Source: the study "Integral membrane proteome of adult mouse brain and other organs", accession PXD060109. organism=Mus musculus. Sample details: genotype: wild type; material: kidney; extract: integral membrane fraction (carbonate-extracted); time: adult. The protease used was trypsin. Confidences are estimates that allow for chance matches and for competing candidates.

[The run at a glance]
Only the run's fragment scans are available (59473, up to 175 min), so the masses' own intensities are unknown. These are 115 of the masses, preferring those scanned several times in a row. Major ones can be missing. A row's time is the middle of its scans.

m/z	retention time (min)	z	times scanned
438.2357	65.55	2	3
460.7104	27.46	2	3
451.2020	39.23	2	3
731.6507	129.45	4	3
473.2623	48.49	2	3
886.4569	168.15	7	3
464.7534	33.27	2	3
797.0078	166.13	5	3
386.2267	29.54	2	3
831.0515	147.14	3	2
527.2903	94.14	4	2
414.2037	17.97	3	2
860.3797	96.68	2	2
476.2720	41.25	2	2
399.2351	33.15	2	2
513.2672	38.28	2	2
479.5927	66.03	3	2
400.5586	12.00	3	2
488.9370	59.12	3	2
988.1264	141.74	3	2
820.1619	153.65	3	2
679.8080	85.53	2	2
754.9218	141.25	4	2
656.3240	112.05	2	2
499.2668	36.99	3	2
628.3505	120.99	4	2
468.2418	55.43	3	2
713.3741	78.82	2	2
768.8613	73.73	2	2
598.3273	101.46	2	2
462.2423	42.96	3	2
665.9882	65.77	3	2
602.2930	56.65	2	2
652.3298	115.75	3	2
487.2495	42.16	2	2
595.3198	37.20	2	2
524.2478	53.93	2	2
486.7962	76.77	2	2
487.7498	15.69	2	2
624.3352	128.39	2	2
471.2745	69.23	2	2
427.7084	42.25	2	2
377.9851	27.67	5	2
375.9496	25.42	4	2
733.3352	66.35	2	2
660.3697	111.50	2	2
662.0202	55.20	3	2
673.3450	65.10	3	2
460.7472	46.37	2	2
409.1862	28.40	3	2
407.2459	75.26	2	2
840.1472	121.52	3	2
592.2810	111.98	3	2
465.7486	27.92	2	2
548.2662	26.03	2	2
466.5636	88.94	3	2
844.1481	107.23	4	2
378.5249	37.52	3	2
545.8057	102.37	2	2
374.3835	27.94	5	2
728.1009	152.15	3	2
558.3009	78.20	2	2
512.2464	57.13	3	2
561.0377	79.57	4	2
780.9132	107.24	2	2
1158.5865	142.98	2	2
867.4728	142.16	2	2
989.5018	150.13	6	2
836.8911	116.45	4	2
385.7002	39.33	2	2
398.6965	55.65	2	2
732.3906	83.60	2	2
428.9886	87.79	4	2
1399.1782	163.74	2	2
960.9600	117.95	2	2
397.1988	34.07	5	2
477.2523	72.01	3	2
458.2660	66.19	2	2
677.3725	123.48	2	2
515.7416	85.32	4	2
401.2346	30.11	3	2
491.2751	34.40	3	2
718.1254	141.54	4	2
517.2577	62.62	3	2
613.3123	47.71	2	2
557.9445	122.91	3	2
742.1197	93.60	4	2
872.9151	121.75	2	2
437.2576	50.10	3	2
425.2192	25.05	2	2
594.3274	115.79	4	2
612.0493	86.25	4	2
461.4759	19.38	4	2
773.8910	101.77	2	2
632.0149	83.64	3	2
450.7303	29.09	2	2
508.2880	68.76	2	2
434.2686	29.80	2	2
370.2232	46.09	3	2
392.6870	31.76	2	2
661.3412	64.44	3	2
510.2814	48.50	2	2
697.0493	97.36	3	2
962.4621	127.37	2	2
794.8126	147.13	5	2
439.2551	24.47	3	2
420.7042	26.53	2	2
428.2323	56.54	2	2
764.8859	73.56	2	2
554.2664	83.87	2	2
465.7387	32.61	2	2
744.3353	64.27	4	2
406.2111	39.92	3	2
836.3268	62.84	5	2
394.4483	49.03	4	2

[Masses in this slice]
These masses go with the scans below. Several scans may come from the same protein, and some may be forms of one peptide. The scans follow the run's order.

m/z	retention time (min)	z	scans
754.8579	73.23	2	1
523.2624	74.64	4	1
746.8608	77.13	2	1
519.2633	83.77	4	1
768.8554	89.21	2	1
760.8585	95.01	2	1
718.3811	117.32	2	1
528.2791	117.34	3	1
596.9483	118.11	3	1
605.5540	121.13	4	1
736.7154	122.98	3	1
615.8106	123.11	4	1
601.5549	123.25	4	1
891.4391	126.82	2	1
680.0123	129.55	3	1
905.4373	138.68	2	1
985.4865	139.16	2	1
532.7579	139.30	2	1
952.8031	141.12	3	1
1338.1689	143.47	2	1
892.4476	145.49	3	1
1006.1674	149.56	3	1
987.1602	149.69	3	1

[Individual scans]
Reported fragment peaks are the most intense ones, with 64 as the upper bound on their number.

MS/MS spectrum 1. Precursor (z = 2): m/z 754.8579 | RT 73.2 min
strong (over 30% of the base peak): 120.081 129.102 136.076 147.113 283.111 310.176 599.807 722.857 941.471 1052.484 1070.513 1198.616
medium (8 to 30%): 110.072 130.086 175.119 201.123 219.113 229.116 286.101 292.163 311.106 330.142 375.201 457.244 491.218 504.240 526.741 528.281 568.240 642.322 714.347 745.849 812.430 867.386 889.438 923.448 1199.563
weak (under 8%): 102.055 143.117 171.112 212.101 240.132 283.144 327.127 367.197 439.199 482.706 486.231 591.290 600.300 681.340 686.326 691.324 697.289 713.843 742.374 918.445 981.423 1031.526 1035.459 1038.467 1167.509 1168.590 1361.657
Suggested sequence: M(ox)YKEEGLNAFYK
Confidence: confident
Source protein: Solute carrier family 25 member 3 (Slc25a3, Q8VEM8)
Annotated peaks: 102.055 (imm(E)) | 120.081 (imm(F)) | 129.102 (y1-H2O) | 130.086 (y1-NH3) | 136.076 (imm(Y)) | 143.117 (internal GL-CO) | 147.113 (y1) | 171.112 (internal GL) | 219.113 (internal AF) | 283.111 (a2) | 292.163 (y2-H2O) | 310.176 (y2) | 311.106 (b2) | 375.201 (b3-CH4SO) | 439.199 (b3) | 457.244 (y3) | 482.706 (b8-NH3^2+) | 491.218 (b8^2+) | 526.741 (b9^2+) | 528.281 (y4) | 568.240 (b4) | 591.290 (y10-NH3^2+) | 599.807 (y10^2+) | 642.322 (y5) | 681.340 (y11^2+) | 697.289 (b5) | 722.857 (p-CH4SO^2+) | 745.849 (p-H2O^2+) | 812.430 (y7) | 867.386 (b7) | 923.448 (y8-H2O) | 941.471 (y8) | 981.423 (b8) | 1035.459 (b9-NH3) | 1052.484 (b9) | 1070.513 (y9) | 1198.616 (y10) | 1361.657 (y11)

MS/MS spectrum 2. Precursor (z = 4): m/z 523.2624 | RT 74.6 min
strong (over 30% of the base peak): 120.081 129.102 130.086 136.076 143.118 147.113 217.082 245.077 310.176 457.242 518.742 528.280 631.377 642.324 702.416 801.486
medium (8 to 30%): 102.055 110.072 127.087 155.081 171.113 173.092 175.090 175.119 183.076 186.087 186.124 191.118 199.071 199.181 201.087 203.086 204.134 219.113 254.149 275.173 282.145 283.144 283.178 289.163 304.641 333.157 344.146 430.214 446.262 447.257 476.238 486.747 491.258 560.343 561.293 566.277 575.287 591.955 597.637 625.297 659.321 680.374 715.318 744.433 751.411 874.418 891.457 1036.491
Suggested sequence: EAVPK(cam)M(ox)YKEEGLNAFYK
Confidence: tentative
Alternatives: EAVPKM(ox)YK(cam)EEGLNAFYK (doubtful); EAVP(ox)K(cam)MYKEEGLNAFYK (doubtful)
Source protein: Solute carrier family 25 member 3 (Slc25a3, Q8VEM8), if the peptide is right
Annotated peaks, assuming the first: 102.055 (a1) | 120.081 (imm(F)) | 129.102 (y1-H2O) | 130.086 (y1-NH3) | 136.076 (imm(Y)) | 147.113 (y1) | 173.092 (a2) | 183.076 (b2-H2O) | 201.087 (b2) | 282.145 (b3-H2O) | 310.176 (y2) | 333.157 (internal NAF) | 430.214 (internal PK(cam)M(ox)) | 457.242 (y3) | 528.280 (y4) | 566.277 (b9-H2O^2+) | 575.287 (b9^2+) | 625.297 (y5-NH3) | 642.324 (y5) | 874.418 (b7-H2O)

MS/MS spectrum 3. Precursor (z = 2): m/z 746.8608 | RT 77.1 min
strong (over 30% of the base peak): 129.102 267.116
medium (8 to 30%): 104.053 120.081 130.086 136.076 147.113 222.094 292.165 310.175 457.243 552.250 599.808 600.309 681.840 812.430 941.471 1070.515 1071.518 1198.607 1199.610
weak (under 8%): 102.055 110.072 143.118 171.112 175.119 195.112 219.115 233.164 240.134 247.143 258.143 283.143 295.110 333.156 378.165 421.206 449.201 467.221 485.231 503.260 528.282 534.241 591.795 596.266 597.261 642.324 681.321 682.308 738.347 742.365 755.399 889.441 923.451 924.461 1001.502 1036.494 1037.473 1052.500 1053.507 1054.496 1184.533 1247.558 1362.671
Compared with scan 1, this peptide measures about 15.99 Da lighter. Recurring here: that scan's y3, y4, y5, y7, y8, y9, y10 and y10^2+. Shifted by that mass: scan 1's b2 to 295.110, b4 to 552.250.
Suggested sequence: MYKEEGLNAFYK
Confidence: confident
Source protein: Solute carrier family 25 member 3 (Slc25a3, Q8VEM8)
Annotated peaks: 102.055 (imm(E)) | 104.053 (imm(M)) | 120.081 (imm(F)) | 129.102 (y1-H2O) | 130.086 (y1-NH3) | 136.076 (imm(Y)) | 143.118 (internal GL-CO) | 147.113 (y1) | 171.112 (internal GL) | 240.134 (internal KE-H2O) | 258.143 (internal KE) | 267.116 (a2) | 292.165 (y2-H2O) | 295.110 (b2) | 310.175 (y2) | 333.156 (internal NAF) | 421.206 (internal YKE) | 457.243 (y3) | 528.282 (y4) | 534.241 (b4-H2O) | 552.250 (b4) | 599.808 (y10^2+) | 642.324 (y5) | 738.347 (p-NH3^2+) | 812.430 (y7) | 941.471 (y8) | 1052.500 (y9-H2O) | 1053.507 (y9-H2O M+1) | 1070.515 (y9) | 1071.518 (y9 M+1) | 1198.607 (y10)

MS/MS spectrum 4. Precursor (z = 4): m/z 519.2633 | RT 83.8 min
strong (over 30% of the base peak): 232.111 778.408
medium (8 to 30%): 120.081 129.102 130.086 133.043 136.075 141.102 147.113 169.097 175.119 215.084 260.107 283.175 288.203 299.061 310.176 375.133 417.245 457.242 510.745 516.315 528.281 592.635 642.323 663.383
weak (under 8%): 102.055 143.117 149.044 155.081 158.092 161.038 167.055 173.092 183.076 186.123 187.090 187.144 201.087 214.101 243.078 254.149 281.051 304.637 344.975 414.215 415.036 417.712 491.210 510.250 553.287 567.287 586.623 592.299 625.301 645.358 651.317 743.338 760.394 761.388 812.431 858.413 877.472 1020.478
Relative to scan 3, the neutral mass is about 581.32 Da heavier. Shared peaks include scan 3's y1, y2, y3, y4, y5 and y7.
Suggested sequence: EAVPK(cam)MYKEEGLNAFYK
Confidence: tentative
Alternatives: EAVPKMYK(cam)EEGLNAFYK (doubtful)
Source protein: Solute carrier family 25 member 3 (Slc25a3, Q8VEM8), if the peptide is right
Annotated peaks, assuming the first: 102.055 (a1) | 120.081 (imm(F)) | 129.102 (y1-H2O) | 130.086 (y1-NH3) | 136.075 (imm(Y)) | 147.113 (y1) | 173.092 (a2) | 183.076 (b2-H2O) | 201.087 (b2) | 310.176 (y2) | 414.215 (internal PK(cam)M) | 457.242 (y3) | 528.281 (y4) | 567.287 (b9^2+) | 592.299 (y14^3+) | 592.635 (y14^3+ M+1) | 625.301 (y5-NH3) | 642.323 (y5) | 651.317 (b11-H2O^2+) | 812.431 (y7) | 858.413 (b7-H2O)

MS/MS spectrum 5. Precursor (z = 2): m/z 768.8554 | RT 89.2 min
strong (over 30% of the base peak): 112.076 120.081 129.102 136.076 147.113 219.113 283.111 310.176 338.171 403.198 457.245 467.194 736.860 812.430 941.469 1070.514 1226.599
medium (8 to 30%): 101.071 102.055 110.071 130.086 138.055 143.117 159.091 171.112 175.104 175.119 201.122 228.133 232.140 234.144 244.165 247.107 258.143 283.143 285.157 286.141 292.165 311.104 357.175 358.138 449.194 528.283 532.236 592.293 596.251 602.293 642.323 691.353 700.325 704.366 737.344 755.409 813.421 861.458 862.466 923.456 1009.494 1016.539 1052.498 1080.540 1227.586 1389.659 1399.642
Compared with scan 1, the neutral mass is about 28.00 Da heavier. Recurring here: scan 1's y1, y2, y3, y4, y5, y7, y8 and y9. Moved by the same mass: that scan's b3 to 467.194, y10 to 1226.599, y11 to 1389.659.
Suggested sequence: M(ox)YK(fo)EEGLNAFYK
Confidence: fairly confident
Source protein: Solute carrier family 25 member 3 (Slc25a3, Q8VEM8)
Annotated peaks: 102.055 (imm(E)) | 120.081 (imm(F)) | 129.102 (y1-H2O) | 130.086 (y1-NH3) | 136.076 (imm(Y)) | 143.117 (internal GL-CO) | 147.113 (y1) | 171.112 (internal GL) | 219.113 (internal AF) | 228.133 (internal LN) | 247.107 (b2-CH4SO) | 258.143 (internal K(fo)E-CO) | 283.111 (a2) | 285.157 (internal GLN) | 286.141 (internal K(fo)E) | 292.165 (y2-H2O) | 310.176 (y2) | 311.104 (b2) | 403.198 (b3-CH4SO) | 457.245 (y3) | 467.194 (b3) | 528.283 (y4) | 532.236 (b4-CH4SO) | 642.323 (y5) | 736.860 (p-CH4SO^2+) | 755.409 (y6) | 812.430 (y7) | 923.456 (y8-H2O) | 941.469 (y8) | 1052.498 (y9-H2O) | 1070.514 (y9) | 1226.599 (y10) | 1389.659 (y11)

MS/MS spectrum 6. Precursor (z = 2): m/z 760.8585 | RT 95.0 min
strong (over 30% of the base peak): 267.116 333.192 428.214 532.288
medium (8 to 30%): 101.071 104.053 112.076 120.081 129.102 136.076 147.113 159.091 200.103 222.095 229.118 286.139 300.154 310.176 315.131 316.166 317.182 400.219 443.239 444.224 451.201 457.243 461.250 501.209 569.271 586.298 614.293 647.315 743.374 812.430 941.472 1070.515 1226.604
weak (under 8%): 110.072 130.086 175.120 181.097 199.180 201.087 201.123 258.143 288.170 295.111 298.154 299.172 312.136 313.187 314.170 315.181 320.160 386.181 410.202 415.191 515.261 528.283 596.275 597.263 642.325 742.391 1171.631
Against scan 5, this peptide measures about 15.99 Da lighter. Shared peaks include that scan's y2, y3, y4, y5, y7, y8, y9 and y10. Moved by the same mass: that scan's b2 to 295.111, b3 to 451.201.
Suggested sequence: MYK(fo)EEGLNAFYK
Confidence: fairly confident
Source protein: Solute carrier family 25 member 3 (Slc25a3, Q8VEM8)
Annotated peaks: 104.053 (imm(M)) | 120.081 (imm(F)) | 129.102 (y1-H2O) | 130.086 (y1-NH3) | 136.076 (imm(Y)) | 147.113 (y1) | 267.116 (a2) | 295.111 (b2) | 299.172 (internal LNA) | 300.154 (internal EGL) | 310.176 (y2) | 451.201 (b3) | 457.243 (y3) | 528.283 (y4) | 597.263 (b10-H2O^2+) | 642.325 (y5) | 812.430 (y7) | 941.472 (y8) | 1070.515 (y9) | 1226.604 (y10)

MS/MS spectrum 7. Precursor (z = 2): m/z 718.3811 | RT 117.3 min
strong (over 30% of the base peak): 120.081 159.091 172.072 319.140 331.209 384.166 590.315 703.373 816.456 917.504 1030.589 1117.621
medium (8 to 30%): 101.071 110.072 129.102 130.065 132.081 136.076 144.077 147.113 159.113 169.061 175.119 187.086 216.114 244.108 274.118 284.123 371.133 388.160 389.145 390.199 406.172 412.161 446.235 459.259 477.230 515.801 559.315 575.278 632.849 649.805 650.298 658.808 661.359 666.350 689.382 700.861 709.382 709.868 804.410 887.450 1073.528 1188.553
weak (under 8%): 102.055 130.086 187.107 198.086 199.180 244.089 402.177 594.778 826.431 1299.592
Suggested sequence: NGFSITLKEDGVR
Confidence: confident
Source protein: Solute carrier family 25 member 3 (Slc25a3, Q8VEM8)
Annotated peaks: 102.055 (imm(E)) | 120.081 (imm(F)) | 144.077 (a2) | 172.072 (b2) | 175.119 (y1) | 319.140 (b3) | 331.209 (y3) | 388.160 (b4-H2O) | 389.145 (b4-NH3) | 406.172 (b4) | 446.235 (y4) | 459.259 (y8^2+) | 515.801 (y9^2+) | 559.315 (y10^2+) | 575.278 (y5) | 632.849 (y11^2+) | 661.359 (y12^2+) | 703.373 (y6) | 709.382 (p-H2O^2+) | 709.868 (p-NH3^2+) | 816.456 (y7) | 917.504 (y8) | 1030.589 (y9) | 1117.621 (y10)

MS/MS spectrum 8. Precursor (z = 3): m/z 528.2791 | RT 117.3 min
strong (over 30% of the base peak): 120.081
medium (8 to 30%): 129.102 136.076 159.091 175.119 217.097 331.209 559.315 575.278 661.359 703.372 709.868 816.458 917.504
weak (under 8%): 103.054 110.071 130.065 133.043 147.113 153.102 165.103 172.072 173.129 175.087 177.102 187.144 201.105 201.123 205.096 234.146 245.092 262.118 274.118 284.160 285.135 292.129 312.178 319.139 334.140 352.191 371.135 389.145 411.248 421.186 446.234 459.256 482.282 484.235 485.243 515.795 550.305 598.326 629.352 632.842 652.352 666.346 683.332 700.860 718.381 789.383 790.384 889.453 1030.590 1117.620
Compared with scan 7, this peptide measures about 147.07 Da heavier. Shared peaks include scan 7's y8, y8^2+, y9, y9^2+, y10, y10^2+, y11^2+ and y12^2+. Moved by the same mass: that scan's b2 to 319.139 (b3 here).
Suggested sequence: FNGFSITLKEDGVR
Confidence: confident
Source protein: Solute carrier family 25 member 3 (Slc25a3, Q8VEM8)
Annotated peaks: 120.081 (imm(F)) | 172.072 (internal NG) | 173.129 (internal SI-CO) | 175.119 (y1) | 177.102 (internal GF-CO) | 201.123 (internal SI) | 205.096 (internal GF) | 245.092 (b2-NH3) | 262.118 (b2) | 274.118 (internal GFS-H2O) | 292.129 (internal GFS) | 319.139 (b3) | 331.209 (y3) | 352.191 (y6^2+) | 446.234 (y4) | 459.256 (y8^2+) | 515.795 (y9^2+) | 550.305 (y10-H2O^2+) | 559.315 (y10^2+) | 575.278 (y5) | 632.842 (y11^2+) | 652.352 (y12-H2O^2+) | 661.359 (y12^2+) | 703.372 (y6) | 709.868 (y13-NH3^2+) | 718.381 (y13^2+) | 816.458 (y7) | 917.504 (y8) | 1030.590 (y9) | 1117.620 (y10)

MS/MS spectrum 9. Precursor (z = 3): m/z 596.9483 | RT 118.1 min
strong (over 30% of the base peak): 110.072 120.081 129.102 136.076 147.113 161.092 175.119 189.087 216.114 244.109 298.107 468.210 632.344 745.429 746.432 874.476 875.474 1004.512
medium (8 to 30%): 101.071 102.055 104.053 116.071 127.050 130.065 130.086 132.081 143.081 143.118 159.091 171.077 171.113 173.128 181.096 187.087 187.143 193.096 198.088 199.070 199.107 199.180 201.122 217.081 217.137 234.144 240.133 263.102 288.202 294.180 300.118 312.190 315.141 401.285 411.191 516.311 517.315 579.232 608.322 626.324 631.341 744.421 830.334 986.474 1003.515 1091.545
Suggested sequence: GWAPTLIGYSM(ox)QGLC(triox)K
Confidence: fairly confident
Source protein: Solute carrier family 25 member 3 (Slc25a3, Q8VEM8)
Annotated peaks: 101.071 (imm(Q)) | 104.053 (imm(M)) | 129.102 (y1-H2O) | 130.086 (y1-NH3) | 136.076 (imm(Y)) | 147.113 (y1) | 159.091 (imm(W)) | 216.114 (a2) | 244.109 (b2) | 294.180 (internal PTL-H2O) | 298.107 (y2) | 312.190 (internal PTL) | 315.141 (b3) | 411.191 (y3) | 468.210 (y4) | 608.322 (b6-H2O) | 626.324 (b6) | 830.334 (y7)

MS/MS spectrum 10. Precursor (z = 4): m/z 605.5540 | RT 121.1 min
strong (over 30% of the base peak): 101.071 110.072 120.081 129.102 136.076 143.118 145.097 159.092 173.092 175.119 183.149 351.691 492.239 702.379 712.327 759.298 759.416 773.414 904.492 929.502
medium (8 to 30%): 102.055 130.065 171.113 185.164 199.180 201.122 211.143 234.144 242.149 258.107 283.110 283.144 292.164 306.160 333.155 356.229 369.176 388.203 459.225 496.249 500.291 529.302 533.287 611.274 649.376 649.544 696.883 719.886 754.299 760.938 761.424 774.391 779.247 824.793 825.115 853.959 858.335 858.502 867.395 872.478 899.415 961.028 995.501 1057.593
Suggested sequence: M(ox)YKEEGLNAFYKGVAPLWMR
Confidence: confident
Source protein: Solute carrier family 25 member 3 (Slc25a3, Q8VEM8)
Annotated peaks: 102.055 (imm(E)) | 120.081 (imm(F)) | 136.076 (imm(Y)) | 159.092 (imm(W)) | 175.119 (y1) | 283.110 (a2) | 306.160 (y2) | 333.155 (internal NAF) | 351.691 (y5^2+) | 356.229 (internal KGVA) | 492.239 (y3) | 529.302 (y9^2+) | 702.379 (y5) | 719.886 (y12^2+) | 773.414 (y6) | 867.395 (b7) | 872.478 (y7) | 929.502 (y8) | 1057.593 (y9)

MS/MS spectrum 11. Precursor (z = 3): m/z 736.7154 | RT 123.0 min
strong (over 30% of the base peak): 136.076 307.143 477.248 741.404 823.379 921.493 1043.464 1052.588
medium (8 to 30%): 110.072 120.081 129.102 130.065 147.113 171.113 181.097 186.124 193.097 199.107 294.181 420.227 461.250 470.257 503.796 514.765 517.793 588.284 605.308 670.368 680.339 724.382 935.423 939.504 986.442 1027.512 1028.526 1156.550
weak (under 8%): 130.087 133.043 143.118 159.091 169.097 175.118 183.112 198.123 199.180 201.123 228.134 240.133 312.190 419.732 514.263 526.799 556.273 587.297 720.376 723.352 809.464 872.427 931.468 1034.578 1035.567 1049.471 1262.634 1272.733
Suggested sequence: GLAK(cam)GWAPTLIGYSMQGLC(cam)K
Confidence: tentative
Alternatives: (cam)-GLAKGWAPTLIGYSMQGLC(cam)K (doubtful)
Source protein: Solute carrier family 25 member 3 (Slc25a3, Q8VEM8), if the peptide is right
Annotated peaks, assuming the first: 129.102 (y1-H2O) | 130.087 (y1-NH3) | 133.043 (imm(C(cam))) | 136.076 (imm(Y)) | 143.118 (a2) | 147.113 (y1) | 159.091 (imm(W)) | 169.097 (internal AP) | 171.113 (b2) | 181.097 (internal PT-H2O) | 199.107 (internal PT) | 294.181 (internal PTL-H2O) | 307.143 (y2) | 312.190 (internal PTL) | 419.732 (b8^2+) | 420.227 (y3) | 461.250 (b9-H2O^2+) | 470.257 (b9^2+) | 477.248 (y4) | 517.793 (b10-H2O^2+) | 526.799 (b10^2+) | 588.284 (y5-NH3) | 605.308 (y5) | 670.368 (b6) | 724.382 (b7-NH3) | 741.404 (b7) | 823.379 (y7) | 921.493 (b9-H2O) | 939.504 (b9) | 986.442 (y8) | 1034.578 (b10-H2O) | 1035.567 (b10-NH3) | 1043.464 (y9) | 1052.588 (b10) | 1156.550 (y10)

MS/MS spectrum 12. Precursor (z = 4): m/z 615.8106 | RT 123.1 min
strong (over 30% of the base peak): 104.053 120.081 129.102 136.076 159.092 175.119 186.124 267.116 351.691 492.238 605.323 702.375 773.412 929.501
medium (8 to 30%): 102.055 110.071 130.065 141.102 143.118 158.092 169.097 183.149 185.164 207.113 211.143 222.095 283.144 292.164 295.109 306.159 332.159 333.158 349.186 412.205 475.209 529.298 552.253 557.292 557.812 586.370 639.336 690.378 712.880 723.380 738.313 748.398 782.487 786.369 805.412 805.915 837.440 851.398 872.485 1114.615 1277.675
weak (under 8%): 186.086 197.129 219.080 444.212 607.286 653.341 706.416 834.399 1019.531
Relative to scan 10, the neutral mass is about 41.03 Da heavier. The peaks in common include that scan's y1, y2, y3, y5, y5^2+, y6, y7 and y8.
Suggested sequence: MYKEEGLNAFYK(cam)GVAPLWMR
Confidence: fairly confident
Source protein: Solute carrier family 25 member 3 (Slc25a3, Q8VEM8)
Annotated peaks: 102.055 (imm(E)) | 104.053 (imm(M)) | 120.081 (imm(F)) | 136.076 (imm(Y)) | 141.102 (internal AP-CO) | 158.092 (y1-NH3) | 159.092 (imm(W)) | 169.097 (internal AP) | 175.119 (y1) | 183.149 (internal PL-CO) | 186.086 (internal NA) | 211.143 (internal PL) | 267.116 (a2) | 292.164 (internal YK) | 295.109 (b2) | 306.159 (y2) | 333.158 (internal NAF) | 349.186 (internal YK(cam)) | 351.691 (y5^2+) | 444.212 (internal KEEG) | 475.209 (y3-NH3) | 492.238 (y3) | 552.253 (b4) | 557.812 (y9^2+) | 605.323 (y4) | 702.375 (y5) | 712.880 (y11^2+) | 738.313 (b6) | 748.398 (y12^2+) | 773.412 (y6) | 786.369 (b13-NH3^2+) | 805.412 (y13^2+) | 805.915 (y13^2+ M+1) | 851.398 (b7) | 872.485 (y7) | 929.501 (y8) | 1114.615 (y9) | 1277.675 (y10)

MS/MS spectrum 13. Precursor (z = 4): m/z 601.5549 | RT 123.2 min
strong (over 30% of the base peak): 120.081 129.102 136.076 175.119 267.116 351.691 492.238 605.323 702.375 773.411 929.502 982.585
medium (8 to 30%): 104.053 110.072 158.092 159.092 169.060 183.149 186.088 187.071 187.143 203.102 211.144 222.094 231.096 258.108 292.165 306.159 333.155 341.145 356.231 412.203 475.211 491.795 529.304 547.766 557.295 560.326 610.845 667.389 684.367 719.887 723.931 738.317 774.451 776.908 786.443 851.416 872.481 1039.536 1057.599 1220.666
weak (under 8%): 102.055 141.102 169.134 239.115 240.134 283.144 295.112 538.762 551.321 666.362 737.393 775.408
Against scan 12, the neutral mass is about 57.02 Da lighter. The peaks in common include scan 12's y2, y3, y4, y5, y5^2+, y6, y7 and y8. Moved by the same mass, divided by the ion's charge: scan 12's y9 to 1057.599, y9^2+ to 529.304, y10 to 1220.666, y11^2+ to 684.367, y12^2+ to 719.887.
Suggested sequence: MYKEEGLNAFYKGVAPLWMR
Confidence: confident
Source protein: Solute carrier family 25 member 3 (Slc25a3, Q8VEM8)
Annotated peaks: 102.055 (imm(E)) | 104.053 (imm(M)) | 120.081 (imm(F)) | 136.076 (imm(Y)) | 158.092 (y1-NH3) | 159.092 (imm(W)) | 169.060 (internal EG-H2O) | 175.119 (y1) | 183.149 (internal PL-CO) | 186.088 (internal NA) | 187.071 (internal EG) | 203.102 (b3-H2O^2+) | 211.144 (internal PL) | 267.116 (a2) | 292.165 (internal YK) | 295.112 (b2) | 306.159 (y2) | 333.155 (internal NAF) | 351.691 (y5^2+) | 356.231 (internal KGVA) | 475.211 (y3-NH3) | 492.238 (y3) | 529.304 (y9^2+) | 605.323 (y4) | 684.367 (y11^2+) | 702.375 (y5) | 719.887 (y12^2+) | 738.317 (b6) | 773.411 (y6) | 776.908 (y13^2+) | 851.416 (b15^2+) | 872.481 (y7) | 929.502 (y8) | 1057.599 (y9) | 1220.666 (y10)

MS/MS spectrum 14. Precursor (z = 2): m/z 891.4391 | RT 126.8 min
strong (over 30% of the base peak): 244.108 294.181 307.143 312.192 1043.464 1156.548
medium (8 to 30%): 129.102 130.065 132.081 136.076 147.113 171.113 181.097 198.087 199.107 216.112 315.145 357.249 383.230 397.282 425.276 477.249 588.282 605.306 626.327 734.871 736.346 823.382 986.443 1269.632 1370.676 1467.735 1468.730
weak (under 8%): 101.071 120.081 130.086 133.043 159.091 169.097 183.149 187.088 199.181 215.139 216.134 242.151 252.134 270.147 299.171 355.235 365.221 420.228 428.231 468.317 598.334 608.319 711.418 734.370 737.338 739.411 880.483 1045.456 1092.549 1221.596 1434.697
Relative to scan 9, the neutral mass is about 6.96 Da lighter. The peaks in common include scan 9's b2, b3, b6 and y1. Shifted by that mass: that scan's y7 to 823.382.
Suggested sequence: GWAPTLIGYSMQGLC(cam)K
Confidence: confident
Source protein: Solute carrier family 25 member 3 (Slc25a3, Q8VEM8)
Annotated peaks: 101.071 (imm(Q)) | 129.102 (y1-H2O) | 130.086 (y1-NH3) | 133.043 (imm(C(cam))) | 136.076 (imm(Y)) | 147.113 (y1) | 159.091 (imm(W)) | 169.097 (internal AP) | 171.113 (internal IG) | 181.097 (internal PT-H2O) | 199.107 (internal PT) | 215.139 (internal TL) | 216.112 (a2) | 244.108 (b2) | 294.181 (internal PTL-H2O) | 299.171 (internal QGL) | 307.143 (y2) | 312.192 (internal PTL) | 315.145 (b3) | 383.230 (internal APTL) | 420.228 (y3) | 425.276 (internal PTLI) | 477.249 (y4) | 588.282 (y5-NH3) | 598.334 (a6) | 605.306 (y5) | 608.319 (b6-H2O) | 626.327 (b6) | 711.418 (a7) | 734.370 (y13^2+) | 734.871 (y13^2+ M+1) | 736.346 (y6) | 739.411 (b7) | 823.382 (y7) | 986.443 (y8) | 1043.464 (y9) | 1156.548 (y10) | 1269.632 (y11) | 1370.676 (y12) | 1467.735 (y13) | 1468.730 (y13 M+1)

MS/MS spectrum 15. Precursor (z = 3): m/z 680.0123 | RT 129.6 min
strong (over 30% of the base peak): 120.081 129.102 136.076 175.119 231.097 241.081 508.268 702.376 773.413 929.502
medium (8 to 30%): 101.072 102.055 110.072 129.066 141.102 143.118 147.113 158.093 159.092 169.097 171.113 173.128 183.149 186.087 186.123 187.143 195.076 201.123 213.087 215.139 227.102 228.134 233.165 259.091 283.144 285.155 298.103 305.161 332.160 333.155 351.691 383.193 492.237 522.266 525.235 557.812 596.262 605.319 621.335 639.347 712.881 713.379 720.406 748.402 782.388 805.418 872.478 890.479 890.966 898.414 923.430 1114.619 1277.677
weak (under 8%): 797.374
Against scan 13, the neutral mass is about 365.18 Da lighter. The peaks in common include that scan's y1, y3, y4, y5, y5^2+, y6, y7 and y8.
Suggested sequence: EEGLNAFYK(cam)GVAPLWMR
Confidence: fairly confident
Source protein: Solute carrier family 25 member 3 (Slc25a3, Q8VEM8)
Annotated peaks: 102.055 (a1) | 120.081 (imm(F)) | 136.076 (imm(Y)) | 141.102 (internal AP-CO) | 143.118 (internal GL-CO) | 158.093 (y1-NH3) | 159.092 (imm(W)) | 169.097 (internal AP) | 171.113 (internal GL) | 175.119 (y1) | 186.087 (internal NA) | 228.134 (internal LN) | 231.097 (a2) | 241.081 (b2-H2O) | 259.091 (b2) | 285.155 (internal GLN) | 298.103 (b3-H2O) | 333.155 (internal NAF) | 351.691 (y5^2+) | 492.237 (y3) | 525.235 (b5-H2O) | 557.812 (y9^2+) | 596.262 (b6-H2O) | 605.319 (y4) | 639.347 (y10^2+) | 702.376 (y5) | 712.881 (y11^2+) | 713.379 (y11^2+ M+1) | 748.402 (y12^2+) | 773.413 (y6) | 805.418 (y13^2+) | 872.478 (y7) | 890.479 (y15^2+) | 929.502 (y8) | 1114.619 (y9) | 1277.677 (y10)

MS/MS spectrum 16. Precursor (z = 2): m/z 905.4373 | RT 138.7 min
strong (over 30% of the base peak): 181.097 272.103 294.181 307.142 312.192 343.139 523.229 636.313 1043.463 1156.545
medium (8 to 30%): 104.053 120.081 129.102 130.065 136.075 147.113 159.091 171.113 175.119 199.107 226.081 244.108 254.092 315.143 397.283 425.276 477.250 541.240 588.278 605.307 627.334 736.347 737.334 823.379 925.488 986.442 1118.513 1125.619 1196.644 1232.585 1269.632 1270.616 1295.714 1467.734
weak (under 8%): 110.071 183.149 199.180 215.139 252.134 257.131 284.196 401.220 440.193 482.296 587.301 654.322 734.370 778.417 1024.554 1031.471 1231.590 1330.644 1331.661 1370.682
Compared with scan 14, this peptide measures about 28.00 Da heavier. The peaks in common include that scan's y7, y8, y9, y10, y11, y12, y13 and y13^2+. Moved by the same mass: scan 14's b2 to 272.103, b3 to 343.139, b6 to 654.322.
Suggested sequence: (fo)-GWAPTLIGYSMQGLC(cam)K
Confidence: fairly confident
Source protein: Solute carrier family 25 member 3 (Slc25a3, Q8VEM8)
Annotated peaks: 104.053 (imm(M)) | 129.102 (y1-H2O) | 136.075 (imm(Y)) | 147.113 (y1) | 159.091 (imm(W)) | 171.113 (internal IG) | 181.097 (internal PT-H2O) | 199.107 (internal PT) | 215.139 (internal TL) | 244.108 (a2) | 254.092 (b2-H2O) | 272.103 (b2) | 284.196 (internal LIG) | 294.181 (internal PTL-H2O) | 307.142 (y2) | 312.192 (internal PTL) | 315.143 (a3) | 343.139 (b3) | 425.276 (internal PTLI) | 440.193 (b4) | 477.250 (y4) | 482.296 (internal PTLIG) | 523.229 (b5-H2O) | 541.240 (b5) | 588.278 (y5-NH3) | 605.307 (y5) | 636.313 (b6-H2O) | 654.322 (b6) | 734.370 (y13^2+) | 736.347 (y6) | 823.379 (y7) | 986.442 (y8) | 1043.463 (y9) | 1156.545 (y10) | 1269.632 (y11) | 1370.682 (y12) | 1467.734 (y13)

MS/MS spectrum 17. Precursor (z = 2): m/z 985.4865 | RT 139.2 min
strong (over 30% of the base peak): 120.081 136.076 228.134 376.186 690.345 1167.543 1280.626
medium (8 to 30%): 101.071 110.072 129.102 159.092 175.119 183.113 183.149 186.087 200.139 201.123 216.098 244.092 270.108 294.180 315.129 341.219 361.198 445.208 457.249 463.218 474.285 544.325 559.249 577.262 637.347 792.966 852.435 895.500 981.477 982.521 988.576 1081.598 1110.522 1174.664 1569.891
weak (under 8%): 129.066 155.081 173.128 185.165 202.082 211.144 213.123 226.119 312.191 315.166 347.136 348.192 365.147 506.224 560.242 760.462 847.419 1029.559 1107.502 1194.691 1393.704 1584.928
Suggested sequence: (fo)-ALYSNILGEENTYLWR
Confidence: fairly confident
Source protein: Solute carrier family 25 member 3 (Slc25a3, Q8VEM8)
Annotated peaks: 136.076 (imm(Y)) | 159.092 (imm(W)) | 175.119 (y1) | 200.139 (internal NI-CO) | 202.082 (internal SN) | 213.123 (b2) | 216.098 (internal NT) | 228.134 (internal NI) | 244.092 (internal EN) | 315.166 (internal SNI) | 341.219 (internal NIL) | 347.136 (internal YSN-H2O) | 348.192 (a3) | 361.198 (y2) | 365.147 (internal YSN) | 376.186 (b3) | 445.208 (b4-H2O) | 463.218 (b4) | 474.285 (y3) | 559.249 (b5-H2O) | 577.262 (b5) | 637.347 (y4) | 690.345 (b6) | 852.435 (y6) | 981.477 (y7) | 1110.522 (y8) | 1167.543 (y9) | 1280.626 (y10) | 1393.704 (y11)

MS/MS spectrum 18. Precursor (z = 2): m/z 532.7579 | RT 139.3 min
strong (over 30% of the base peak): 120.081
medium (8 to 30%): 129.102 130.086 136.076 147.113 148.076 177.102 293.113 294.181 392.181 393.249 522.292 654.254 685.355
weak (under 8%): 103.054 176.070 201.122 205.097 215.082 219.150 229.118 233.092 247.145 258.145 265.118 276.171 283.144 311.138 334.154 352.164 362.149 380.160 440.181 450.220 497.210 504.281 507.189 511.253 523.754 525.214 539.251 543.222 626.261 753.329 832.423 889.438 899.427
Suggested sequence: (fo)-FGFYEVFK
Confidence: fairly confident
Source protein: Solute carrier family 25 member 3 (Slc25a3, Q8VEM8)
Annotated peaks: 120.081 (imm(F)) | 129.102 (y1-H2O) | 130.086 (y1-NH3) | 136.076 (imm(Y)) | 147.113 (y1) | 148.076 (a1) | 176.070 (b1) | 201.122 (internal EV-CO) | 205.097 (a2) | 215.082 (b2-H2O) | 219.150 (internal VF-CO) | 229.118 (internal EV) | 233.092 (b2) | 247.145 (internal VF) | 265.118 (internal YE-CO) | 276.171 (y2-H2O) | 283.144 (internal FY-CO) | 293.113 (internal YE) | 294.181 (y2) | 311.138 (internal FY) | 352.164 (a3) | 362.149 (b3-H2O) | 380.160 (b3) | 392.181 (internal YEV) | 393.249 (y3) | 440.181 (internal FYE) | 504.281 (y4-H2O) | 522.292 (y4) | 523.754 (p-H2O^2+) | 525.214 (b4-H2O) | 539.251 (internal FYEV) | 543.222 (b4) | 654.254 (b5-H2O) | 685.355 (y5) | 753.329 (b6-H2O) | 832.423 (y6) | 889.438 (y7)

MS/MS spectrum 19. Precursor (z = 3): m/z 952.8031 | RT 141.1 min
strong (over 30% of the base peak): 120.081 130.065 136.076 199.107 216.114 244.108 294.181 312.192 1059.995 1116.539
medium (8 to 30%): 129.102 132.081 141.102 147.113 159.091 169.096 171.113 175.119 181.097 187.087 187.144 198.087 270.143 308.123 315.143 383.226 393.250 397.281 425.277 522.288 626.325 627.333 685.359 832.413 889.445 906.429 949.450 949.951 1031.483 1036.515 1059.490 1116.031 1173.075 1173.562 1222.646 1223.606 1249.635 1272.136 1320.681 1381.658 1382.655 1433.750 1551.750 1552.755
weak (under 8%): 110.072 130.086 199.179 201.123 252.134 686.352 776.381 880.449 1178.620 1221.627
Relative to scan 14, this peptide measures about 1074.52 Da heavier. Shared peaks include that scan's b2, b3, b6 and y1. Moved by the same mass: that scan's y2 to 1381.658 (y10 here), y4 to 1551.750 (y12 here).
Suggested sequence: GWAPTLIGYSMQGLC(cam)K(cam)FGFYEVFK
Confidence: fairly confident
Source protein: Solute carrier family 25 member 3 (Slc25a3, Q8VEM8)
Annotated peaks: 120.081 (imm(F)) | 129.102 (y1-H2O) | 130.086 (y1-NH3) | 136.076 (imm(Y)) | 141.102 (internal AP-CO) | 147.113 (y1) | 159.091 (imm(W)) | 169.096 (internal AP) | 171.113 (internal IG) | 181.097 (internal PT-H2O) | 199.107 (internal PT) | 216.114 (a2) | 244.108 (b2) | 252.134 (internal APT-H2O) | 270.143 (internal APT) | 294.181 (y2) | 308.123 (internal GYS) | 312.192 (internal PTL) | 315.143 (b3) | 383.226 (internal APTL) | 393.250 (y3) | 425.277 (internal PTLI) | 522.288 (y4) | 626.325 (b6) | 685.359 (y5) | 776.381 (y12^2+) | 832.413 (y6) | 889.445 (y7) | 949.450 (y15^2+) | 949.951 (y15^2+ M+1) | 1036.515 (y8) | 1059.490 (y17^2+) | 1116.031 (y18^2+) | 1221.627 (y9) | 1381.658 (y10) | 1382.655 (y10 M+1) | 1551.750 (y12) | 1552.755 (y12 M+1)

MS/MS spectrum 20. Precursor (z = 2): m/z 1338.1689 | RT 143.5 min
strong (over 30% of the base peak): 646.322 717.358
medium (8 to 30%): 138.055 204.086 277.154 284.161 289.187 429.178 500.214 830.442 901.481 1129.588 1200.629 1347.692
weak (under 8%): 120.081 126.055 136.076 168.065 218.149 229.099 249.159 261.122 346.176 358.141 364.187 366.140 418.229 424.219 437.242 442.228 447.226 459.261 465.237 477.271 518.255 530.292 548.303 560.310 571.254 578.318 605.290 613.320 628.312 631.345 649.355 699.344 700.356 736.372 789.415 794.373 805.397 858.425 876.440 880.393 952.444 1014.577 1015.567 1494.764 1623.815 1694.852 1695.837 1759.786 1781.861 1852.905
Suggested sequence: TSLYLASSASAEFFADIALAPMEAAK
Confidence: confident
Source protein: Solute carrier family 25 member 3 (Slc25a3, Q8VEM8)
Annotated peaks: 120.081 (imm(F)) | 136.076 (imm(Y)) | 218.149 (y2) | 229.099 (internal PM) | 249.159 (internal LY-CO) | 277.154 (internal LY) | 284.161 (b3-H2O) | 289.187 (y3) | 346.176 (internal SLY-H2O) | 358.141 (internal PME) | 364.187 (internal SLY) | 418.229 (y4) | 429.178 (internal APME) | 437.242 (a4) | 447.226 (b4-H2O) | 465.237 (b4) | 477.271 (internal SLYL) | 500.214 (internal PMEAA) | 560.310 (b5-H2O) | 578.318 (b5) | 628.312 (y6-H2O) | 631.345 (b6-H2O) | 646.322 (y6) | 649.355 (b6) | 699.344 (y7-H2O) | 717.358 (y7) | 830.442 (y8) | 876.440 (b9-H2O) | 901.481 (y9) | 1129.588 (y11) | 1200.629 (y12) | 1347.692 (y13) | 1494.764 (y14) | 1623.815 (y15) | 1694.852 (y16) | 1781.861 (y17) | 1852.905 (y18)

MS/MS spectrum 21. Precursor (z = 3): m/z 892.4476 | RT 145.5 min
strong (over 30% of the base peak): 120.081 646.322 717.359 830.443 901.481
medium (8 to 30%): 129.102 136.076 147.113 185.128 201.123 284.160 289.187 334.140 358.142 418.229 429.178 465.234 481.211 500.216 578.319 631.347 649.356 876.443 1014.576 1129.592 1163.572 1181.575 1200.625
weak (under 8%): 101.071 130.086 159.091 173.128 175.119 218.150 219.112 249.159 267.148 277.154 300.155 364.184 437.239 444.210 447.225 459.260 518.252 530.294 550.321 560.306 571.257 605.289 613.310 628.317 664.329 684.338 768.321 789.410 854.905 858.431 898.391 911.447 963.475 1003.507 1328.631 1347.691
The same neutral mass as scan 20, at another charge, but 2 min later. Recurring here: scan 20's y4, y6, y7, y8, y9, y11, y12 and y13.
Suggested sequence: TSLYLASSASAEFFADIALAPMEAAK
Confidence: confident
Source protein: Solute carrier family 25 member 3 (Slc25a3, Q8VEM8)
Annotated peaks: 120.081 (imm(F)) | 129.102 (y1-H2O) | 130.086 (y1-NH3) | 136.076 (imm(Y)) | 147.113 (y1) | 185.128 (internal LA) | 201.123 (y2-NH3) | 218.150 (y2) | 219.112 (internal FA) | 249.159 (internal LY-CO) | 277.154 (internal LY) | 284.160 (b3-H2O) | 289.187 (y3) | 300.155 (internal ADI) | 334.140 (internal FAD) | 358.142 (internal PME) | 364.184 (internal SLY) | 418.229 (y4) | 429.178 (internal APME) | 437.239 (a4) | 447.225 (b4-H2O) | 465.234 (b4) | 481.211 (internal FFAD) | 500.216 (internal PMEAA) | 550.321 (a5) | 560.306 (b5-H2O) | 578.319 (b5) | 628.317 (y6-H2O) | 631.347 (b6-H2O) | 646.322 (y6) | 649.356 (b6) | 717.359 (y7) | 830.443 (y8) | 876.443 (b9-H2O) | 901.481 (y9) | 963.475 (b10-H2O) | 1129.592 (y11) | 1181.575 (b12) | 1200.625 (y12) | 1328.631 (b13) | 1347.691 (y13)

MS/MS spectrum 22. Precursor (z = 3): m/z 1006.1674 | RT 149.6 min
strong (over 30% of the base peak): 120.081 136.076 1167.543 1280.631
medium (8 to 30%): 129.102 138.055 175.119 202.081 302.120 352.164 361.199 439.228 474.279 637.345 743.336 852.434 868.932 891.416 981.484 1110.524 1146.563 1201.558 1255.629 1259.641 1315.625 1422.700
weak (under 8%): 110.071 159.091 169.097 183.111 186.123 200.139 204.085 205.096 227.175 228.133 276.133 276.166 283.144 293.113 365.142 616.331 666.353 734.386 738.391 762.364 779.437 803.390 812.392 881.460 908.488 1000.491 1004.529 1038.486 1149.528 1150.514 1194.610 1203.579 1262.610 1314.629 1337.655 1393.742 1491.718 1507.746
Compared with scan 17, the neutral mass is about 1046.52 Da heavier. Shared peaks include scan 17's y2, y3, y4, y6, y7, y8, y9 and y10. Moved by the same mass: that scan's b2 to 1259.641 (b10 here), b3 to 1422.700 (b11 here).
Suggested sequence: FGFYEVFK(cam)ALYSNILGEENTYLWR
Confidence: leaning
Source protein: Solute carrier family 25 member 3 (Slc25a3, Q8VEM8), if the peptide is right
Annotated peaks: 120.081 (imm(F)) | 136.076 (imm(Y)) | 159.091 (imm(W)) | 175.119 (y1) | 200.139 (internal NI-CO) | 202.081 (internal SN) | 205.096 (b2) | 227.175 (internal IL) | 228.133 (internal NI) | 293.113 (internal YE) | 352.164 (b3) | 361.199 (y2) | 365.142 (internal YSN) | 474.279 (y3) | 637.345 (y4) | 738.391 (y5) | 743.336 (b6) | 803.390 (b13-H2O^2+) | 812.392 (b13^2+) | 852.434 (y6) | 868.932 (b14^2+) | 981.484 (y7) | 1000.491 (p-NH3^3+) | 1110.524 (y8) | 1146.563 (b9) | 1149.528 (y9-H2O) | 1150.514 (y9-NH3) | 1167.543 (y9) | 1259.641 (b10) | 1262.610 (y10-H2O) | 1280.631 (y10) | 1422.700 (b11) | 1491.718 (b12-H2O) | 1507.746 (y12)

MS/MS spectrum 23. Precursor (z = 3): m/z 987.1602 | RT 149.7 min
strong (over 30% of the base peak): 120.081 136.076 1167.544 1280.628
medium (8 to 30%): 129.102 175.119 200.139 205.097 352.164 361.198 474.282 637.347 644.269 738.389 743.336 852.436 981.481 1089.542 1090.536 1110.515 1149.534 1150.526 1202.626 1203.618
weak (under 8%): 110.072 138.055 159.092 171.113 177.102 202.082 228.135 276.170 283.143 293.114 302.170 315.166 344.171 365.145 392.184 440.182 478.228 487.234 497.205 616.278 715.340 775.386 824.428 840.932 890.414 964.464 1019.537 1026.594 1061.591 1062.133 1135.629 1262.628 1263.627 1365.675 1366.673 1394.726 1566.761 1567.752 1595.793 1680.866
Against scan 17, this peptide measures about 989.50 Da heavier. Shared peaks include scan 17's y2, y3, y4, y6, y7, y8, y9 and y10. Shifted by that mass: that scan's b2 to 1202.626 (b10 here), b3 to 1365.675 (b11 here), b5 to 1566.761 (b13 here).
Suggested sequence: FGFYEVFKALYSNILGEENTYLWR
Confidence: confident
Source protein: Solute carrier family 25 member 3 (Slc25a3, Q8VEM8)
Annotated peaks: 120.081 (imm(F)) | 136.076 (imm(Y)) | 159.092 (imm(W)) | 171.113 (internal LG) | 175.119 (y1) | 177.102 (a2) | 200.139 (internal KA) | 202.082 (internal SN) | 205.097 (b2) | 228.135 (internal NI) | 276.170 (internal FK) | 293.114 (internal YE) | 315.166 (internal SNI) | 344.171 (y2-NH3) | 352.164 (b3) | 361.198 (y2) | 365.145 (internal YSN) | 392.184 (internal YEV) | 440.182 (internal FYE) | 474.282 (y3) | 478.228 (internal LYSN) | 497.205 (internal GFYE) | 616.278 (a5) | 637.347 (y4) | 644.269 (b5) | 715.340 (a6) | 738.389 (y5) | 743.336 (b6) | 852.436 (y6) | 890.414 (b7) | 964.464 (y7-NH3) | 981.481 (y7) | 1089.542 (b9) | 1110.515 (y8) | 1149.534 (y9-H2O) | 1150.526 (y9-NH3) | 1167.544 (y9) | 1202.626 (b10) | 1262.628 (y10-H2O) | 1263.627 (y10-H2O M+1) | 1280.628 (y10) | 1365.675 (b11) | 1366.673 (b11 M+1) | 1566.761 (b13) | 1567.752 (b13 M+1)

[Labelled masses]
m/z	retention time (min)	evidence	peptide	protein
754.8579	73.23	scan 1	M(ox)YKEEGLNAFYK	Slc25a3
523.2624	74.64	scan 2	EAVPK(cam)M(ox)YKEEGLNAFYK (only a guess)	Slc25a3, if the peptide is right
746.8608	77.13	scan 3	MYKEEGLNAFYK	Slc25a3
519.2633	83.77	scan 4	EAVPK(cam)MYKEEGLNAFYK (uncertain)	Slc25a3, if the peptide is right
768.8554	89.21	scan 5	M(ox)YK(fo)EEGLNAFYK	Slc25a3
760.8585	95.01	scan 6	MYK(fo)EEGLNAFYK	Slc25a3
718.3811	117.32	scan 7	NGFSITLKEDGVR	Slc25a3
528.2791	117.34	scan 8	FNGFSITLKEDGVR	Slc25a3
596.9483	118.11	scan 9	GWAPTLIGYSM(ox)QGLC(triox)K	Slc25a3
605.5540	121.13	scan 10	M(ox)YKEEGLNAFYKGVAPLWMR	Slc25a3
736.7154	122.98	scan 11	GLAK(cam)GWAPTLIGYSMQGLC(cam)K (uncertain)	Slc25a3, if the peptide is right
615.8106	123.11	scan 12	MYKEEGLNAFYK(cam)GVAPLWMR	Slc25a3
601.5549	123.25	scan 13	MYKEEGLNAFYKGVAPLWMR	Slc25a3
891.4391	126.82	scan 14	GWAPTLIGYSMQGLC(cam)K	Slc25a3
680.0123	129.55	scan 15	EEGLNAFYK(cam)GVAPLWMR	Slc25a3
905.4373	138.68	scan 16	(fo)-GWAPTLIGYSMQGLC(cam)K	Slc25a3
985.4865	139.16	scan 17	(fo)-ALYSNILGEENTYLWR	Slc25a3
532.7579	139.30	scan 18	(fo)-FGFYEVFK	Slc25a3
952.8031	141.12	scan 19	GWAPTLIGYSMQGLC(cam)K(cam)FGFYEVFK	Slc25a3
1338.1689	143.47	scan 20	TSLYLASSASAEFFADIALAPMEAAK	Slc25a3
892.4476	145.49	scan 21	TSLYLASSASAEFFADIALAPMEAAK	Slc25a3
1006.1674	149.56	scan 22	FGFYEVFK(cam)ALYSNILGEENTYLWR (uncertain)	Slc25a3, if the peptide is right
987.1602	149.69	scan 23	FGFYEVFKALYSNILGEENTYLWR	Slc25a3

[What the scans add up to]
- Scans 1, 3, 5, 6, 7, 8, 9, 10, 12, 13, 14, 15, 16, 17, 18, 19, 20, 21 and 23: 11 peptides of Solute carrier family 25 member 3 (Slc25a3, Q8VEM8). These scans cover residues 99-112, 117-182 and 202-221 of its 357 residues. Scans 2, 4, 11 and 22 may belong here too.